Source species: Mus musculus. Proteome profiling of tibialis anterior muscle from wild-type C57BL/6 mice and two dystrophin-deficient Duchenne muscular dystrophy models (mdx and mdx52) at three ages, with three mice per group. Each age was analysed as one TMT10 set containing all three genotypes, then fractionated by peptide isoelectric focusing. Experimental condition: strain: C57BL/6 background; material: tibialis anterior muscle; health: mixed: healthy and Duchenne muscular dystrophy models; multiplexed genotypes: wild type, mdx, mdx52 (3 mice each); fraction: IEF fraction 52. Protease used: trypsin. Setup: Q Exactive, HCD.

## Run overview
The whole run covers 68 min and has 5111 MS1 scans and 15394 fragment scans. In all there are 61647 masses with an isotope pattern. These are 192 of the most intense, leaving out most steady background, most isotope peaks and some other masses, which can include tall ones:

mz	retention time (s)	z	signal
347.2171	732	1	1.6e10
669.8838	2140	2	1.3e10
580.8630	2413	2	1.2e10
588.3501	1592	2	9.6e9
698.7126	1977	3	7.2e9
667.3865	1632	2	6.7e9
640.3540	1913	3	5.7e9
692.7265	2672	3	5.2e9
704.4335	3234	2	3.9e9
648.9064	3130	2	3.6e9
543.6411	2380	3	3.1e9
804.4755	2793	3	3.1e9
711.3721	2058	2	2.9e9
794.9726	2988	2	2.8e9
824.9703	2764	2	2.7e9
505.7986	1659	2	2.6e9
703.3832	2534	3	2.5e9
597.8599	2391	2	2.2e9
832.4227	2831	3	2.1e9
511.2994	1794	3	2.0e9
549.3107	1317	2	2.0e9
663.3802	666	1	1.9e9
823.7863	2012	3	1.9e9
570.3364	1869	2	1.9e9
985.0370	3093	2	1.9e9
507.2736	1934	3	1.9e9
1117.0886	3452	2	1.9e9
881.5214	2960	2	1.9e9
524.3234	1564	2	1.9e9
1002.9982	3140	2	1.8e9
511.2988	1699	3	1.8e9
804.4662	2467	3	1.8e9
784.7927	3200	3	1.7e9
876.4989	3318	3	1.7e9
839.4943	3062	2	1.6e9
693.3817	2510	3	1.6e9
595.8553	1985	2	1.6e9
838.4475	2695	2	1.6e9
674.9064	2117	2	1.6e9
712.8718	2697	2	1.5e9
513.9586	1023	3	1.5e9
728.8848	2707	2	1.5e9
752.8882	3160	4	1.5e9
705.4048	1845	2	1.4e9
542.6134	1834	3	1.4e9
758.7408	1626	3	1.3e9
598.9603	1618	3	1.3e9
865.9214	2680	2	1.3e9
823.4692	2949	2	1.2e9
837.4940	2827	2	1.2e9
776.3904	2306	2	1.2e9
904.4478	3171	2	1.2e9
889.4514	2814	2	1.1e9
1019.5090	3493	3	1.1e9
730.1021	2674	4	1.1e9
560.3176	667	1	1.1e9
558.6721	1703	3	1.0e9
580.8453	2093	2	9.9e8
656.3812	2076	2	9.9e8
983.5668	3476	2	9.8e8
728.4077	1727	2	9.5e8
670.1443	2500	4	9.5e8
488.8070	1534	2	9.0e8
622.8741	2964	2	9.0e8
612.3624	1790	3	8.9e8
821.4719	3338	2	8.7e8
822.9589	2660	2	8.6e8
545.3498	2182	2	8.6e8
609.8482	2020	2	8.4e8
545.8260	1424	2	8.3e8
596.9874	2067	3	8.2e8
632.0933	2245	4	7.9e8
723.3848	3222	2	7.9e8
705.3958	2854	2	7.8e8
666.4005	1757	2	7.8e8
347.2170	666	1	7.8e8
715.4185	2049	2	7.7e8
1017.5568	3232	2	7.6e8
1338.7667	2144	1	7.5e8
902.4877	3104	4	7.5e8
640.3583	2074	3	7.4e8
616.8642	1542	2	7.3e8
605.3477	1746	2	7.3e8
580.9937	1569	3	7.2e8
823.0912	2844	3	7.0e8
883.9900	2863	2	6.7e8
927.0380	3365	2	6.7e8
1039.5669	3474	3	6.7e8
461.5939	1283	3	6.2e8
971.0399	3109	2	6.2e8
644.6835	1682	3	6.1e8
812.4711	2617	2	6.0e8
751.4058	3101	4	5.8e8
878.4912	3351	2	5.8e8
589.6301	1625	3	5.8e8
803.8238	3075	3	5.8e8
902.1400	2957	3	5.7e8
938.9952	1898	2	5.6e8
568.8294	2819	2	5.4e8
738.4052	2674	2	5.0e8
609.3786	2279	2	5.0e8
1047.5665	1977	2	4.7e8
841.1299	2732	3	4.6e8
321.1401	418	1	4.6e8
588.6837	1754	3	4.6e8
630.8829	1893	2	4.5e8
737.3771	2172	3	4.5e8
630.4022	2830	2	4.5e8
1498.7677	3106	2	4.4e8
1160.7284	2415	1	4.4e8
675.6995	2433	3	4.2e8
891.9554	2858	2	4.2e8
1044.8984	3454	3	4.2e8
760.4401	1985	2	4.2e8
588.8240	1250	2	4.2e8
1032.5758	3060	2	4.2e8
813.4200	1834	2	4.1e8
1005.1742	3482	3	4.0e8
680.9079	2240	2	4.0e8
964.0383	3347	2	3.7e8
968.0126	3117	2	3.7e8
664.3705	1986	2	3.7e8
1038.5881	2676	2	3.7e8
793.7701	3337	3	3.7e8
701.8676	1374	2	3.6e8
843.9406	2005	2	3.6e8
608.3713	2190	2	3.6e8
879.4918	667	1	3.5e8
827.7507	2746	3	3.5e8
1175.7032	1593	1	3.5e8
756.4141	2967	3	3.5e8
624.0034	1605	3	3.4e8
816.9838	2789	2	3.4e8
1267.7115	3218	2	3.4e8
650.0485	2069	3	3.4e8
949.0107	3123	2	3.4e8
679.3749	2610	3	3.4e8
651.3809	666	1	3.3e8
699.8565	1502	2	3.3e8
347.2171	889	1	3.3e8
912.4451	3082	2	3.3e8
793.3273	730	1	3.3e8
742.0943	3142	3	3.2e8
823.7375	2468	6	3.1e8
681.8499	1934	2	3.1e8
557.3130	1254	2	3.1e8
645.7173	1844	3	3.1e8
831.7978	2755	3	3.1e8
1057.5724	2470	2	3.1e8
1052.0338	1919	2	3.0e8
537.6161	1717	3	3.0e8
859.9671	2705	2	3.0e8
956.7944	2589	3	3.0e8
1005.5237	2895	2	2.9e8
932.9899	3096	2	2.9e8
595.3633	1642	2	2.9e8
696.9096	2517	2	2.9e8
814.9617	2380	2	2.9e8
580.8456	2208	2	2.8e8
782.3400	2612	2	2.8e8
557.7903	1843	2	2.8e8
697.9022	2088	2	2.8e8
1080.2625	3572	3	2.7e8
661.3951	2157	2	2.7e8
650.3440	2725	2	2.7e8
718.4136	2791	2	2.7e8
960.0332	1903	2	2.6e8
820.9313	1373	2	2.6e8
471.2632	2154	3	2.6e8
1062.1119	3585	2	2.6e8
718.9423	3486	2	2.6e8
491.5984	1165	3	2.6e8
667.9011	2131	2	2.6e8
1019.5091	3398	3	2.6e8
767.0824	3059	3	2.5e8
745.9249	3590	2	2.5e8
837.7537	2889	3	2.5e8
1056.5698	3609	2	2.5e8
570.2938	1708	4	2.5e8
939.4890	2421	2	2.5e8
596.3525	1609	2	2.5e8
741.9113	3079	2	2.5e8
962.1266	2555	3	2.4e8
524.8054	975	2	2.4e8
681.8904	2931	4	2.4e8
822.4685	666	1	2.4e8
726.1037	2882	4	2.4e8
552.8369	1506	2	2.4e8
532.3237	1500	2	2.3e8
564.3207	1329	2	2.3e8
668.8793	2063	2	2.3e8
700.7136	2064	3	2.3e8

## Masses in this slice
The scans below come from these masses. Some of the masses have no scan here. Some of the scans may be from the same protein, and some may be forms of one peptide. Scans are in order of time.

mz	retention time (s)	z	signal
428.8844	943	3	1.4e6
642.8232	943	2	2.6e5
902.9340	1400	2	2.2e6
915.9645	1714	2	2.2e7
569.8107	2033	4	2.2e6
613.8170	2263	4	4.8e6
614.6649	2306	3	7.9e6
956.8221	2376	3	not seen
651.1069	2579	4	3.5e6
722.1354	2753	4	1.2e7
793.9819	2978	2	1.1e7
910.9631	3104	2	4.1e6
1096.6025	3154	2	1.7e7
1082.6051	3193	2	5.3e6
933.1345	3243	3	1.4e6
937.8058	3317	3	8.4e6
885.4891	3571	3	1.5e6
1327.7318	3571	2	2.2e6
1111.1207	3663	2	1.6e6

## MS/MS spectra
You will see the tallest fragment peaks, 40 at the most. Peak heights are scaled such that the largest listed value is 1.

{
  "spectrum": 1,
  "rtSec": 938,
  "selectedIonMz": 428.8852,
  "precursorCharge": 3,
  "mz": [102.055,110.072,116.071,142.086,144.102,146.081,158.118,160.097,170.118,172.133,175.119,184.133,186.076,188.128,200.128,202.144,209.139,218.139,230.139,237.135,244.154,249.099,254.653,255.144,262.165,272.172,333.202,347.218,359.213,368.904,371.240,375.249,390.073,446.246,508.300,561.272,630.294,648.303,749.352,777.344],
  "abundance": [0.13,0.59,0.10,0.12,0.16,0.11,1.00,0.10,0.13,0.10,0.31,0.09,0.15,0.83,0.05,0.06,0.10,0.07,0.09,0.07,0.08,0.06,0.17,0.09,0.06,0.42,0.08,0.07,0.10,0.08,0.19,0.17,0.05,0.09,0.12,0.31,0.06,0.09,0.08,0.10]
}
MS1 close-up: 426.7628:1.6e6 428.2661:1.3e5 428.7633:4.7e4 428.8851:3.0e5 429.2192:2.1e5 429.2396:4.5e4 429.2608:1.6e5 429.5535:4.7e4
Assignment: (+229.16)-ESDSEHVPR
Match confidence: 99%
From: Kinectin (Ktn1, Q61595)
Fragment assignments: Imm-E 102.06, Imm-H 110.07, y1 175.12, y4^2 254.65, y2-NH3 255.14, y2 272.17, b1 359.21, y3 371.24, b2 446.25, y4 508.30, b3 561.27, b4-H2O 630.29, b4 648.30, a5 749.35, b5 777.34

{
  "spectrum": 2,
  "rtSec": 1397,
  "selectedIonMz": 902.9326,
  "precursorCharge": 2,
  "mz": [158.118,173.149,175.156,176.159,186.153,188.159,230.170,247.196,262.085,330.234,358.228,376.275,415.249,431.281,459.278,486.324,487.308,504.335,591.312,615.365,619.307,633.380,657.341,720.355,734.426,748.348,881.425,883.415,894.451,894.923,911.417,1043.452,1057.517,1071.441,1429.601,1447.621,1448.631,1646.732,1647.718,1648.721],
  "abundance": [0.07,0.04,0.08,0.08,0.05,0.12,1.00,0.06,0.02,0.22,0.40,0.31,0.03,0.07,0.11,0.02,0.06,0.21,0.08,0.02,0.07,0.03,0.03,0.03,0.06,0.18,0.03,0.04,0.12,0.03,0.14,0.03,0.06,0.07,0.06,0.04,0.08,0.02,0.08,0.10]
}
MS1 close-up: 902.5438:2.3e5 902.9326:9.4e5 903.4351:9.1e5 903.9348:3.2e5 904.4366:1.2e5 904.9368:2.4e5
Assignment: (+229.16)-QTC(+57.02)EYC(+57.02)TEQK(+229.16)
Match confidence: 99%
From: Cytosolic phospholipase A2 epsilon (Pla2g4e, Q50L42)
Fragment assignments: intact tag 230.17, int TC(+57.02) 262.09, a1 330.23, b1 358.23, y1 376.28, a2 431.28, b2 459.28, y2-H2O 486.32, y2-NH3 487.31, y2 504.34, a3 591.31, y3-H2O 615.37, b3 619.31, y3 633.38, a4 720.36, y4 734.43, b4 748.35, a5 883.42, y5 894.45, b5 911.42, a6 1043.45, y6 1057.52, b6 1071.44, b9 1429.60, y9 1447.62

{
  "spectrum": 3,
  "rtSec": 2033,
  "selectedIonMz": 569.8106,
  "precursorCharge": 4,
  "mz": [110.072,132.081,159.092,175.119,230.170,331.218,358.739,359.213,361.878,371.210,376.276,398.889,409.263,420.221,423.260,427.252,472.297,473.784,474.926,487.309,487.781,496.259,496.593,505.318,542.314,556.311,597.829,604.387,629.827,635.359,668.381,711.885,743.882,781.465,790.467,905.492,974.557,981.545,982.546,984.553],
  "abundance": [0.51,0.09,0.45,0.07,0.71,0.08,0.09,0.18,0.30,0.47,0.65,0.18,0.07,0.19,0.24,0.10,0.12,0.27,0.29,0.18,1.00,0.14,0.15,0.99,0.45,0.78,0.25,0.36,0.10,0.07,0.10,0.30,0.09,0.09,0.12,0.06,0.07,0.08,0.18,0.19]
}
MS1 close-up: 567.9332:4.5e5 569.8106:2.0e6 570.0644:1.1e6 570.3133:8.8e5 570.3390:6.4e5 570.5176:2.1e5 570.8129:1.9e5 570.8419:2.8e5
Assignment: (+229.16)-K(+229.16)EEEHM(+15.99)IDWVEK(+229.16)
Match confidence: 99%
From: ATP synthase peripheral stalk subunit b, mitochondrial (Atp5pb, Q9CQQ7)
Fragment assignments: Imm-H 110.07, Imm-W 159.09, intact tag 230.17, b2^2 358.74, b5^3 371.21, y1 376.28, b6^3 420.22, b3^2 423.26, y2-H2O 487.31, b4^2 487.78, b8^3 496.26, b8^3 M+1 496.59, y2 505.32, b5^2 556.31, y3 604.39, b6^2 629.83, b8^2 743.88, y4 790.47, y5 905.49, b4 974.56

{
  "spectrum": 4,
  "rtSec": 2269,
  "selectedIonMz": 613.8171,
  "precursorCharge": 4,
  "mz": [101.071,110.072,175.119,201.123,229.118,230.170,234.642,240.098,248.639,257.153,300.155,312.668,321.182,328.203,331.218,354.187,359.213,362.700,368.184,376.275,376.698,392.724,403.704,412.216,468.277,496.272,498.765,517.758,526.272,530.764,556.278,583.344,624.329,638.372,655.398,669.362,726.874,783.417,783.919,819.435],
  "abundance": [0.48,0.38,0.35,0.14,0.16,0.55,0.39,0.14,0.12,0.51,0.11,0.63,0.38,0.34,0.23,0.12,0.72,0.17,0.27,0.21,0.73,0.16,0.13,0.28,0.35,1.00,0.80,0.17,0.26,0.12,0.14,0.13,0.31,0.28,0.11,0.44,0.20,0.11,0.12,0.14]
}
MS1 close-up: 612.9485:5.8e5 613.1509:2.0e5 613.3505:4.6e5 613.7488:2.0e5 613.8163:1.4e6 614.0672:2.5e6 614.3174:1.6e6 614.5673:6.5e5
Assignment: (+229.16)-EHQQALDILDM(+15.99)EEPINRR
Match confidence: 99%
From: Cell division cycle protein 16 homolog (Cdc16, Q8R349)
Fragment assignments: Imm-Q 101.07, Imm-H 110.07, y1 175.12, int LD-CO 201.12, int LD 229.12, intact tag 230.17, b2^2 248.64, int ALD 300.16, b3^2 312.67, y5^2 328.20, y2 331.22, b1 359.21, b4-NH3^2 368.18, b4^2 376.70, y6^2 392.72, b5-NH3^2 403.70, b5^2 412.22, a2 468.28, b2 496.27, y8-CH4SO^2 498.77, b7-NH3^2 517.76, b7^2 526.27, y8^2 530.76, b3 624.33, y5-NH3 638.37, y5 655.40

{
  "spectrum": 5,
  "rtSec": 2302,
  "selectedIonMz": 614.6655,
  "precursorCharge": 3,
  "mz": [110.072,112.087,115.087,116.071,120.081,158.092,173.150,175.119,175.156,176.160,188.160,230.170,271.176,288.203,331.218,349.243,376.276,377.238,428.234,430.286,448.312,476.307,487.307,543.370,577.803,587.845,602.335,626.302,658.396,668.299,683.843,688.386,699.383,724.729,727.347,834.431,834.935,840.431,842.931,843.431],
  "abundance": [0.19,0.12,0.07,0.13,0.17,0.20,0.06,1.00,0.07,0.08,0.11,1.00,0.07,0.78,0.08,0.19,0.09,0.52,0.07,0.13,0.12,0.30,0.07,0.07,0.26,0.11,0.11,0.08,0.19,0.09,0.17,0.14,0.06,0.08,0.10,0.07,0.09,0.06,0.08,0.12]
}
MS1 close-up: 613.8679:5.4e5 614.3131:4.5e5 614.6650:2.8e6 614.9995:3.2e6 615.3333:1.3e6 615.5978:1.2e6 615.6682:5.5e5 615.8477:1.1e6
Assignment: (+229.16)-FVPDK(+229.16)EFSGSDR
Match confidence: 90%
From: SNW domain-containing protein 1 (Snw1, Q9CSN1)
Fragment assignments: Imm-R-NH3 112.09, Imm-F 120.08, y1-NH3 158.09, y1 175.12, intact tag 230.17, a1 349.24, b1 377.24, a2 448.31, b2 476.31, int K(+229.16)E 487.31, y8^2 577.80, b6^2 587.85, int DK(+229.16)E 602.34, y6 668.30, y10^2 683.84, b4 688.39, int PDK(+229.16)E 699.38, b11^2 834.43, b11^2 M+1 834.94

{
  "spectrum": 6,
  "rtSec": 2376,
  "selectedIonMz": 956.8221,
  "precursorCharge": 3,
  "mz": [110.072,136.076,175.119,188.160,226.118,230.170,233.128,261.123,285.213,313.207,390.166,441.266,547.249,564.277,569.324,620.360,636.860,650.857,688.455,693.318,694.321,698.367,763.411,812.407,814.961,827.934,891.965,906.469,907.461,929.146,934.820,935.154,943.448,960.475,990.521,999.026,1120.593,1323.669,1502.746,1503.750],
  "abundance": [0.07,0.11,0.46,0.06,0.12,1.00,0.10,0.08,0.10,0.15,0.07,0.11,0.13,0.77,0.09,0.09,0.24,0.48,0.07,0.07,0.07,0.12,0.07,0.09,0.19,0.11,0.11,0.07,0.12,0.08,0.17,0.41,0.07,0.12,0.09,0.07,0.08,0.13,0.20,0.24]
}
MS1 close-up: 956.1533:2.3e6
Assignment: unidentified

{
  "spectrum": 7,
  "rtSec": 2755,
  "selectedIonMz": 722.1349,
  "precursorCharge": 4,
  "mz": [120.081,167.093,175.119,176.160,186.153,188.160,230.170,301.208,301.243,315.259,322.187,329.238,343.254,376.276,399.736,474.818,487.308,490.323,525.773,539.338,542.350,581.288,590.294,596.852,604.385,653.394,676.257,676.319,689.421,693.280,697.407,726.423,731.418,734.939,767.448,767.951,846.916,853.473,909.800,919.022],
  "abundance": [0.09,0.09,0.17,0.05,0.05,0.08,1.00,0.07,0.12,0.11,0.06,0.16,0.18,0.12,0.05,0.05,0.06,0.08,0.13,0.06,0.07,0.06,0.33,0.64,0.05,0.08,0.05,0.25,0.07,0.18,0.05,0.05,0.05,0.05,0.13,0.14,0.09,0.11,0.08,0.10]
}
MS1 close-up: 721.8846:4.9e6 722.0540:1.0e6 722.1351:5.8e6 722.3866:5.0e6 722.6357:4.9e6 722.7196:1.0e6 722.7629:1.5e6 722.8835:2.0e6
Assignment: (+229.16)-LFTK(+229.16)EDILDGDEK(+229.16)PTC(+57.02)C(+57.02)R via the M+1 peak
Match confidence: 99%
From: Ubiquitin carboxyl-terminal hydrolase 2 (Usp2, O88623)
Fragment assignments: Imm-F 120.08, y1 175.12, intact tag 230.17, a1 315.26, b1 343.25, b4^2 474.82, int K(+229.16)E 487.31, b2 490.32, y6^2 525.77, b5^2 539.34, y7-H2O^2 581.29, y7^2 590.29, b6^2 596.85, b7^2 653.39, y5-NH3 676.26, y9^2 676.32, y5 693.28, b13^3 731.42, b9^2 767.45, b9^2 M+1 767.95, y12^2 846.92, b11^2 853.47

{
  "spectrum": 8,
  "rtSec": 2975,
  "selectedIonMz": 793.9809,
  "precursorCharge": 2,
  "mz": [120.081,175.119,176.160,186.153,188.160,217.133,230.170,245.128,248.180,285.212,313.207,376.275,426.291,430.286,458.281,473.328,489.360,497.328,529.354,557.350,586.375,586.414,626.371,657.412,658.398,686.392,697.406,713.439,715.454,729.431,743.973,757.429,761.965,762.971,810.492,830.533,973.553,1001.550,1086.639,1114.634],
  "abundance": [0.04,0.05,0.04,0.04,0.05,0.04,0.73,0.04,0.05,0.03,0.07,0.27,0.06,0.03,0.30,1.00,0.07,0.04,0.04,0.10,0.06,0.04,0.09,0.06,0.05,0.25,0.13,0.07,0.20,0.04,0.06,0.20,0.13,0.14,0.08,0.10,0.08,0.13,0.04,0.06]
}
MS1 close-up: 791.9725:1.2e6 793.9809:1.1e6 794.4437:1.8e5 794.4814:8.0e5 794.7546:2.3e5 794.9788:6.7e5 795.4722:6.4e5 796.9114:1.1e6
Assignment: (+229.16)-K(+100.02)VEAPFIPK(+229.16)
Match confidence: 90%
From: cAMP-dependent protein kinase catalytic subunit alpha (Prkaca, P05132) (or a close relative)
Fragment assignments: Imm-F 120.08, int PF-CO 217.13, intact tag 230.17, int PF 245.13, y1 376.28, a1 430.29, b1 458.28, y2 473.33, a2 529.35, b2 557.35, y3 586.41, a3 658.40, b3 686.39, a4 729.43, b4 757.43, y5 830.53, a6 973.55, b6 1001.55, a7 1086.64, b7 1114.63

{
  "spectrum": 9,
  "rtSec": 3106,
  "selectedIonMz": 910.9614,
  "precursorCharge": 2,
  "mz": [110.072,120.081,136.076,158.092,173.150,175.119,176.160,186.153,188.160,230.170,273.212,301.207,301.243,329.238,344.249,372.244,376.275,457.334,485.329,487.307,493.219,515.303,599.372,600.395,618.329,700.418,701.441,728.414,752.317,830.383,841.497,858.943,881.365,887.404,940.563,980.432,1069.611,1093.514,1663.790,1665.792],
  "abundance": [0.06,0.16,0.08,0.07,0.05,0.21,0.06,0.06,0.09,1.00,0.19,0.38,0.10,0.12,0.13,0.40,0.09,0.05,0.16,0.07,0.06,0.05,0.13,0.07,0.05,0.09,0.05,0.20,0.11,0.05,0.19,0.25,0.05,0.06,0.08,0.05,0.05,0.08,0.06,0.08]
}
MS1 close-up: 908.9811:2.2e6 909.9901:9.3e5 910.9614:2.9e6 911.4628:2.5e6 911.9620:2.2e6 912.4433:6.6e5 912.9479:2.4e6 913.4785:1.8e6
Assignment: (+229.16)-AALNELVEC(+57.02)VGC(+57.02)TR
Match confidence: 99%
From: Serine/threonine-protein phosphatase 2A 56 kDa regulatory subunit beta isoform (Ppp2r5b, Q6PD28)
Fragment assignments: y1-NH3 158.09, y1 175.12, intact tag 230.17, a1 273.21, b1 301.21, a2 344.25, b2 372.24, a3 457.33, b3 485.33, y4 493.22, b4 599.37, a5 700.42, b5 728.41, y6 752.32, b6 841.50, y7 881.37, b7 940.56, y8 980.43, b8 1069.61, y9 1093.51

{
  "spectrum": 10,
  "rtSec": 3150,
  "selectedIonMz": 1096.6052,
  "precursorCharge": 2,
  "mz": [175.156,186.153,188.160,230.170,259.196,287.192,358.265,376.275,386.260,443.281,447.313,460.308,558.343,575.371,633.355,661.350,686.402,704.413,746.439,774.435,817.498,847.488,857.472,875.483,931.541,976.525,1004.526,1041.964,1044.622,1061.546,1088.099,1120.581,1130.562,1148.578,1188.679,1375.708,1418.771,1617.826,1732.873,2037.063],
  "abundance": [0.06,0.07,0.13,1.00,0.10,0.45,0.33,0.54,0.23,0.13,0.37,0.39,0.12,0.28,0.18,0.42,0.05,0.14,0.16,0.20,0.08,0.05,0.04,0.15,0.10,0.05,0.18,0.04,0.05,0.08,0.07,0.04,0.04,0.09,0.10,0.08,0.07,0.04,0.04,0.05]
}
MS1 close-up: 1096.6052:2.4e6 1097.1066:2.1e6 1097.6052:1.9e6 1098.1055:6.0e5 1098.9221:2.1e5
Assignment: (+229.16)-GVGW(+31.99)LTEGSLNLEQAK(+229.16)
Match confidence: 90%
From: Nebulin-related-anchoring protein (Nrap, Q80XB4)
Fragment assignments: intact tag 230.17, a1 259.20, b1 287.19, a2 358.27, y1 376.28, b2 386.26, b3 443.28, y2 447.31, y3-NH3 558.34, y3 575.37, a4 633.36, b4 661.35, y4-H2O 686.40, y4 704.41, a5 746.44, b5 774.44, y5 817.50, a6 847.49, b6-H2O 857.47, b6 875.48, y6 931.54, a7 976.53, b7 1004.53, y7 1044.62, b8 1061.55, a9 1120.58, b9-H2O 1130.56, b9 1148.58, y9 1188.68, b11 1375.71, y11 1418.77, b13 1617.83

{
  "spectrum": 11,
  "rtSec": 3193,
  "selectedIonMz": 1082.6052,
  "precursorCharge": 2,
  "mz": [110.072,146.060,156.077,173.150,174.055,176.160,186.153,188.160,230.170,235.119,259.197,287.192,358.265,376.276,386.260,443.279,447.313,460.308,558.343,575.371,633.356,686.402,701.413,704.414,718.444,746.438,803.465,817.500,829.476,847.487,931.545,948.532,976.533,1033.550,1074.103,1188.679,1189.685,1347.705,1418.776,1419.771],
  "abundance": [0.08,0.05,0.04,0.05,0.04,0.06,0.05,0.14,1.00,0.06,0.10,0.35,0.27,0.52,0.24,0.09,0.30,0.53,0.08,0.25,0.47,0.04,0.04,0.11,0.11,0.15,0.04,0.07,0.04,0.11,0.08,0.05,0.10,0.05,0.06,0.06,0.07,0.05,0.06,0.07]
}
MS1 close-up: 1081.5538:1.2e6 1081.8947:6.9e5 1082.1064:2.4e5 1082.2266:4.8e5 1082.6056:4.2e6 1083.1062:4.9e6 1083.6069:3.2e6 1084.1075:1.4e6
Relative to scan 10, this peptide measures about 28.00 Da lighter. Recurring here: scan 10's y1, y2, y3, y4, y5, y6, y9 and y11. Moved by the same mass: scan 10's b4 to 633.36, b5 to 746.44, b6 to 847.49, b7 to 976.53, b8 to 1033.55.
Assignment: (+229.16)-GVGW(+3.99)LTEGSLNLEQAK(+229.16)
Match confidence: 90%
From: Nebulin-related-anchoring protein (Nrap, Q80XB4)
Fragment assignments: intact tag 230.17, a1 259.20, b1 287.19, a2 358.27, y1 376.28, b2 386.26, b3 443.28, y2 447.31, y3-NH3 558.34, y3 575.37, b4 633.36, y4-H2O 686.40, y4 704.41, a5 718.44, b5 746.44, y5 817.50, b6-H2O 829.48, b6 847.49, y6 931.55, a7 948.53, b7 976.53, b8 1033.55, y9 1188.68, y9 M+1 1189.69, b11 1347.71, y11 1418.78, y11 M+1 1419.77

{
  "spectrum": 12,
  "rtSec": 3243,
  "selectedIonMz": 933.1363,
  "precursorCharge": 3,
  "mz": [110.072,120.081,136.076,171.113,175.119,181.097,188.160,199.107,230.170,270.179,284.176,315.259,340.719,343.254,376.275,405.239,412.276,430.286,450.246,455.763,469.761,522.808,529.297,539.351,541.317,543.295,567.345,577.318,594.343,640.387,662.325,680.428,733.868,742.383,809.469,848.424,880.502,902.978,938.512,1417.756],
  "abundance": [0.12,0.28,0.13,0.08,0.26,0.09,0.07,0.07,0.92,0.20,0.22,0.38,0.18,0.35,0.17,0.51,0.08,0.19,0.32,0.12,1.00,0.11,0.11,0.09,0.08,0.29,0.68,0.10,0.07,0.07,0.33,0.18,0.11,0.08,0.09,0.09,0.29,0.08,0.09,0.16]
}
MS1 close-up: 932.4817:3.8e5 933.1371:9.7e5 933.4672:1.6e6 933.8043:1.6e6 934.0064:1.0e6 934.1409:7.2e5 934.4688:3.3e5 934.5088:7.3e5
Assignment: (+229.16)-LSHIEEFISSSPTYESVPDFQR
Match confidence: 99%
From: AMP deaminase 1 (Ampd1, Q3V1D3)
Fragment assignments: Imm-H 110.07, Imm-F 120.08, Imm-Y 136.08, int PT-CO 171.11, y1 175.12, int PT-H2O 181.10, int PT 199.11, intact tag 230.17, b3^2 284.18, a1 315.26, b4^2 340.72, b1 343.25, b5^2 405.24, b2-H2O 412.28, b2 430.29, y3 450.25, b6^2 469.76, a3 539.35, b7^2 543.30, b3 567.35, y5 662.33, b4 680.43, b5 809.47, y7 848.42, b6 938.51

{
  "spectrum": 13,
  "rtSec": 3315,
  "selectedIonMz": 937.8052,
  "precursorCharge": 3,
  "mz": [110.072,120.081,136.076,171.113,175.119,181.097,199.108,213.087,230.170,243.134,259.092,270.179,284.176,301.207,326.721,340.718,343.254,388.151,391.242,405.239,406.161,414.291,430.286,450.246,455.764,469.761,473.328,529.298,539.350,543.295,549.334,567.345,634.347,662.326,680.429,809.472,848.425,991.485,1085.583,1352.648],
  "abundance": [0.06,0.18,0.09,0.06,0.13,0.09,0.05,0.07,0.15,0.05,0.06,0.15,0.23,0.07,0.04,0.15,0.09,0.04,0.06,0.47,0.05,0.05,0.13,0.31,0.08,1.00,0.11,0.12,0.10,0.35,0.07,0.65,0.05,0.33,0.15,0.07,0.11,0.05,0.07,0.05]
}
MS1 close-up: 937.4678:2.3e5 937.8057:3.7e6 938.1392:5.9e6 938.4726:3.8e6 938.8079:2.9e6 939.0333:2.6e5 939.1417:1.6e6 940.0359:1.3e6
Relative to scan 12, the neutral mass is about 14.01 Da heavier. The peaks in common include that scan's b5, b5^2, b6^2, b7^2, y1, y3, y5 and y7.
Assignment: (+229.16)-LSHIEEFISSSPTYE(+14.02)SVPDFQR
Match confidence: 90%
From: AMP deaminase 1 (Ampd1, Q3V1D3)
Fragment assignments: Imm-H 110.07, Imm-F 120.08, Imm-Y 136.08, int PT-CO 171.11, y1 175.12, int PT-H2O 181.10, int PT 199.11, int PD 213.09, intact tag 230.17, int IE 243.13, int EE 259.09, b3^2 284.18, b4^2 340.72, b1 343.25, int EEF-H2O 388.15, b5^2 405.24, int EEF 406.16, b2 430.29, y3 450.25, b6^2 469.76, a3 539.35, b7^2 543.30, b3-H2O 549.33, b3 567.35, b9-H2O^2 634.35, y5 662.33, b4 680.43, b5 809.47, y7 848.43, y8 991.49, b7 1085.58, y11 1352.65

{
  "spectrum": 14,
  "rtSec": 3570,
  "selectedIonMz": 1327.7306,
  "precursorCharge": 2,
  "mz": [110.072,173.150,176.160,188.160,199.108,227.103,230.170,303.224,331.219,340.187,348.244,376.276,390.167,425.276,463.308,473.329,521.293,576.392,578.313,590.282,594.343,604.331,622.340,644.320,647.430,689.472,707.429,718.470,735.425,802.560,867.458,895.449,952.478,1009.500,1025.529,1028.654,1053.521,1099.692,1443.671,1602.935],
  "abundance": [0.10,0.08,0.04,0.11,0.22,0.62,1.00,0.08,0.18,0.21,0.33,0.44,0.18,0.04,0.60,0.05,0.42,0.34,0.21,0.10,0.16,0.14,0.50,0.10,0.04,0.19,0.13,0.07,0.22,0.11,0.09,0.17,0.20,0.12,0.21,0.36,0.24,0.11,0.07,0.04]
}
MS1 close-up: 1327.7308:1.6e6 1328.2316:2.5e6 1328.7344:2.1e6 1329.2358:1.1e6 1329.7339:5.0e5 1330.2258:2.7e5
Assignment: (+229.16)-TW(+3.99)TLC(+57.02)GTPEYLAPEIILSK(+229.16)
Match confidence: 90%
From: cAMP-dependent protein kinase catalytic subunit alpha (Prkaca, P05132) (or a close relative)
Fragment assignments: int TP 199.11, int PE 227.10, intact tag 230.17, a1 303.22, b1 331.22, int PEI 340.19, y1 376.28, int PEY 390.17, y2 463.31, b2 521.29, y3 576.39, a3 594.34, b3-H2O 604.33, b3 622.34, y4 689.47, a4 707.43, b4 735.43, y5 802.56, a5 867.46, b5 895.45, b6 952.48, a7 1025.53, y7 1028.65, b7 1053.52, y8 1099.69

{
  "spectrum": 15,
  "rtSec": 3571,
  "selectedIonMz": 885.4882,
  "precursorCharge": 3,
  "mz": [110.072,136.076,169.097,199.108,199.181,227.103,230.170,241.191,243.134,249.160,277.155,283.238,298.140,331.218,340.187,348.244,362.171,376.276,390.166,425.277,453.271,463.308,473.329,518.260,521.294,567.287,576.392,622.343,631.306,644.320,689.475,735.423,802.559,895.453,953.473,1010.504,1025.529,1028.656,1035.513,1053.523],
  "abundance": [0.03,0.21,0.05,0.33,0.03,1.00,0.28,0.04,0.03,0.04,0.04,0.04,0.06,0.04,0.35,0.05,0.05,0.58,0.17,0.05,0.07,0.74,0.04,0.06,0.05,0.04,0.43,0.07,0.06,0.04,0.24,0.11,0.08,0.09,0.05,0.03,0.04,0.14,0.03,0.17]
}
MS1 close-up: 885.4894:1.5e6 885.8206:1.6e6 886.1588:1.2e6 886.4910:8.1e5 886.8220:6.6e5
The same neutral mass as scan 14, in a different charge state and at about the same time. The peaks in common include scan 14's b5, b7, y1, y2, y3, y4, y5 and y7.
Assignment: (+229.16)-TW(+3.99)TLC(+57.02)GTPEYLAPEIILSK(+229.16)
Match confidence: 90%
From: cAMP-dependent protein kinase catalytic subunit alpha (Prkaca, P05132) (or a close relative)
Fragment assignments: Imm-Y 136.08, int AP 169.10, int TP 199.11, int PE 227.10, intact tag 230.17, int EI 243.13, int YL-CO 249.16, int YL 277.16, int APE 298.14, b1 331.22, int PEI 340.19, y1 376.28, int PEY 390.17, int PEII 453.27, y2 463.31, b2 521.29, y3 576.39, b3 622.34, y4 689.48, b4 735.42, y5 802.56, b5 895.45, a7 1025.53, y7 1028.66, b7-H2O 1035.51, b7 1053.52

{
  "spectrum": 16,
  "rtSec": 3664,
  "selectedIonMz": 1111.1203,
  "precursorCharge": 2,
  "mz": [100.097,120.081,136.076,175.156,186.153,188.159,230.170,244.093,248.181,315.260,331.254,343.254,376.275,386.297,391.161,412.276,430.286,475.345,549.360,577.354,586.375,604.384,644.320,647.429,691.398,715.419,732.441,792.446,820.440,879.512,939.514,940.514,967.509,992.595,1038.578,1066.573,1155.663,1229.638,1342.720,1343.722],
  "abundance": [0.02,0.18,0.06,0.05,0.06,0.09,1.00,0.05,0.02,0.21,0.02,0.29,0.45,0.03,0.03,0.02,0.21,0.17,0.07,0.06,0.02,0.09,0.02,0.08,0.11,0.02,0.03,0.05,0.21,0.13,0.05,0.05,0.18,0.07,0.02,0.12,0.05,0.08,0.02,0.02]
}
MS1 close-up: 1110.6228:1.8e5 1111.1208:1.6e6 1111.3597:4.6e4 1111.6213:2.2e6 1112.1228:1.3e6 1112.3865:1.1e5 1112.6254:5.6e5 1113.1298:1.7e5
Assignment: (+229.16)-ISFNEFVYIFQEVK(+229.16)
Match confidence: 99%
From: Plastin-3 (Pls3, Q99K51)
Fragment assignments: Imm-F 120.08, Imm-Y 136.08, intact tag 230.17, int NE 244.09, a1 315.26, b1 343.25, y1 376.28, int FNE 391.16, b2-H2O 412.28, b2 430.29, y2 475.35, a3 549.36, b3 577.35, y3-H2O 586.38, y3 604.38, b4 691.40, y4-NH3 715.42, y4 732.44, a5 792.45, b5 820.44, y5 879.51, a6 939.51, a6 M+1 940.51, b6 967.51, y6 992.60, a7 1038.58, b7 1066.57, y7 1155.66, b8 1229.64, b9 1342.72, b9 M+1 1343.72

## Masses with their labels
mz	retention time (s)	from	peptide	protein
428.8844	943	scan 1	(+229.16)-ESDSEHVPR	Ktn1
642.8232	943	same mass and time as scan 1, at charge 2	(+229.16)-ESDSEHVPR	Ktn1
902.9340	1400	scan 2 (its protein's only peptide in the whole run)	(+229.16)-QTC(+57.02)EYC(+57.02)TEQK(+229.16)	Pla2g4e (rests on one peptide)
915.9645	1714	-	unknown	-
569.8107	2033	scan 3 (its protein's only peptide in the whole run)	(+229.16)-K(+229.16)EEEHM(+15.99)IDWVEK(+229.16)	Atp5pb (rests on one peptide)
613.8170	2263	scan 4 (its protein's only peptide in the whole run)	(+229.16)-EHQQALDILDM(+15.99)EEPINRR	Cdc16 (rests on one peptide)
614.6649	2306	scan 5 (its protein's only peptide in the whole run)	(+229.16)-FVPDK(+229.16)EFSGSDR	Snw1 (rests on one peptide)
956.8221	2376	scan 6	unknown	-
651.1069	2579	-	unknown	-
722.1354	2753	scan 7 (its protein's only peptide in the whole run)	(+229.16)-LFTK(+229.16)EDILDGDEK(+229.16)PTC(+57.02)C(+57.02)R via the M+1 peak	Usp2 (rests on one peptide)
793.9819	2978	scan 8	(+229.16)-K(+100.02)VEAPFIPK(+229.16)	Prkaca (or a close relative)
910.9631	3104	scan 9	(+229.16)-AALNELVEC(+57.02)VGC(+57.02)TR	Ppp2r5b
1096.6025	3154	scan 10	(+229.16)-GVGW(+31.99)LTEGSLNLEQAK(+229.16)	Nrap
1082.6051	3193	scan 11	(+229.16)-GVGW(+3.99)LTEGSLNLEQAK(+229.16)	Nrap
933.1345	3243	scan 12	(+229.16)-LSHIEEFISSSPTYESVPDFQR	Ampd1
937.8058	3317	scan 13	(+229.16)-LSHIEEFISSSPTYE(+14.02)SVPDFQR	Ampd1
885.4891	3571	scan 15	(+229.16)-TW(+3.99)TLC(+57.02)GTPEYLAPEIILSK(+229.16)	Prkaca (or a close relative)
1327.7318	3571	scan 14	(+229.16)-TW(+3.99)TLC(+57.02)GTPEYLAPEIILSK(+229.16)	Prkaca (or a close relative)
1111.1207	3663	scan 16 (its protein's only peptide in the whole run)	(+229.16)-ISFNEFVYIFQEVK(+229.16)	Pls3 (rests on one peptide)

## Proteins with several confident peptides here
- Scans 8, 14 and 15: 2 peptides of cAMP-dependent protein kinase catalytic subunit alpha (Prkaca, P05132). These scans cover residues 196-214 and 310-318 of its 351 residues. Each could also come from a close relative.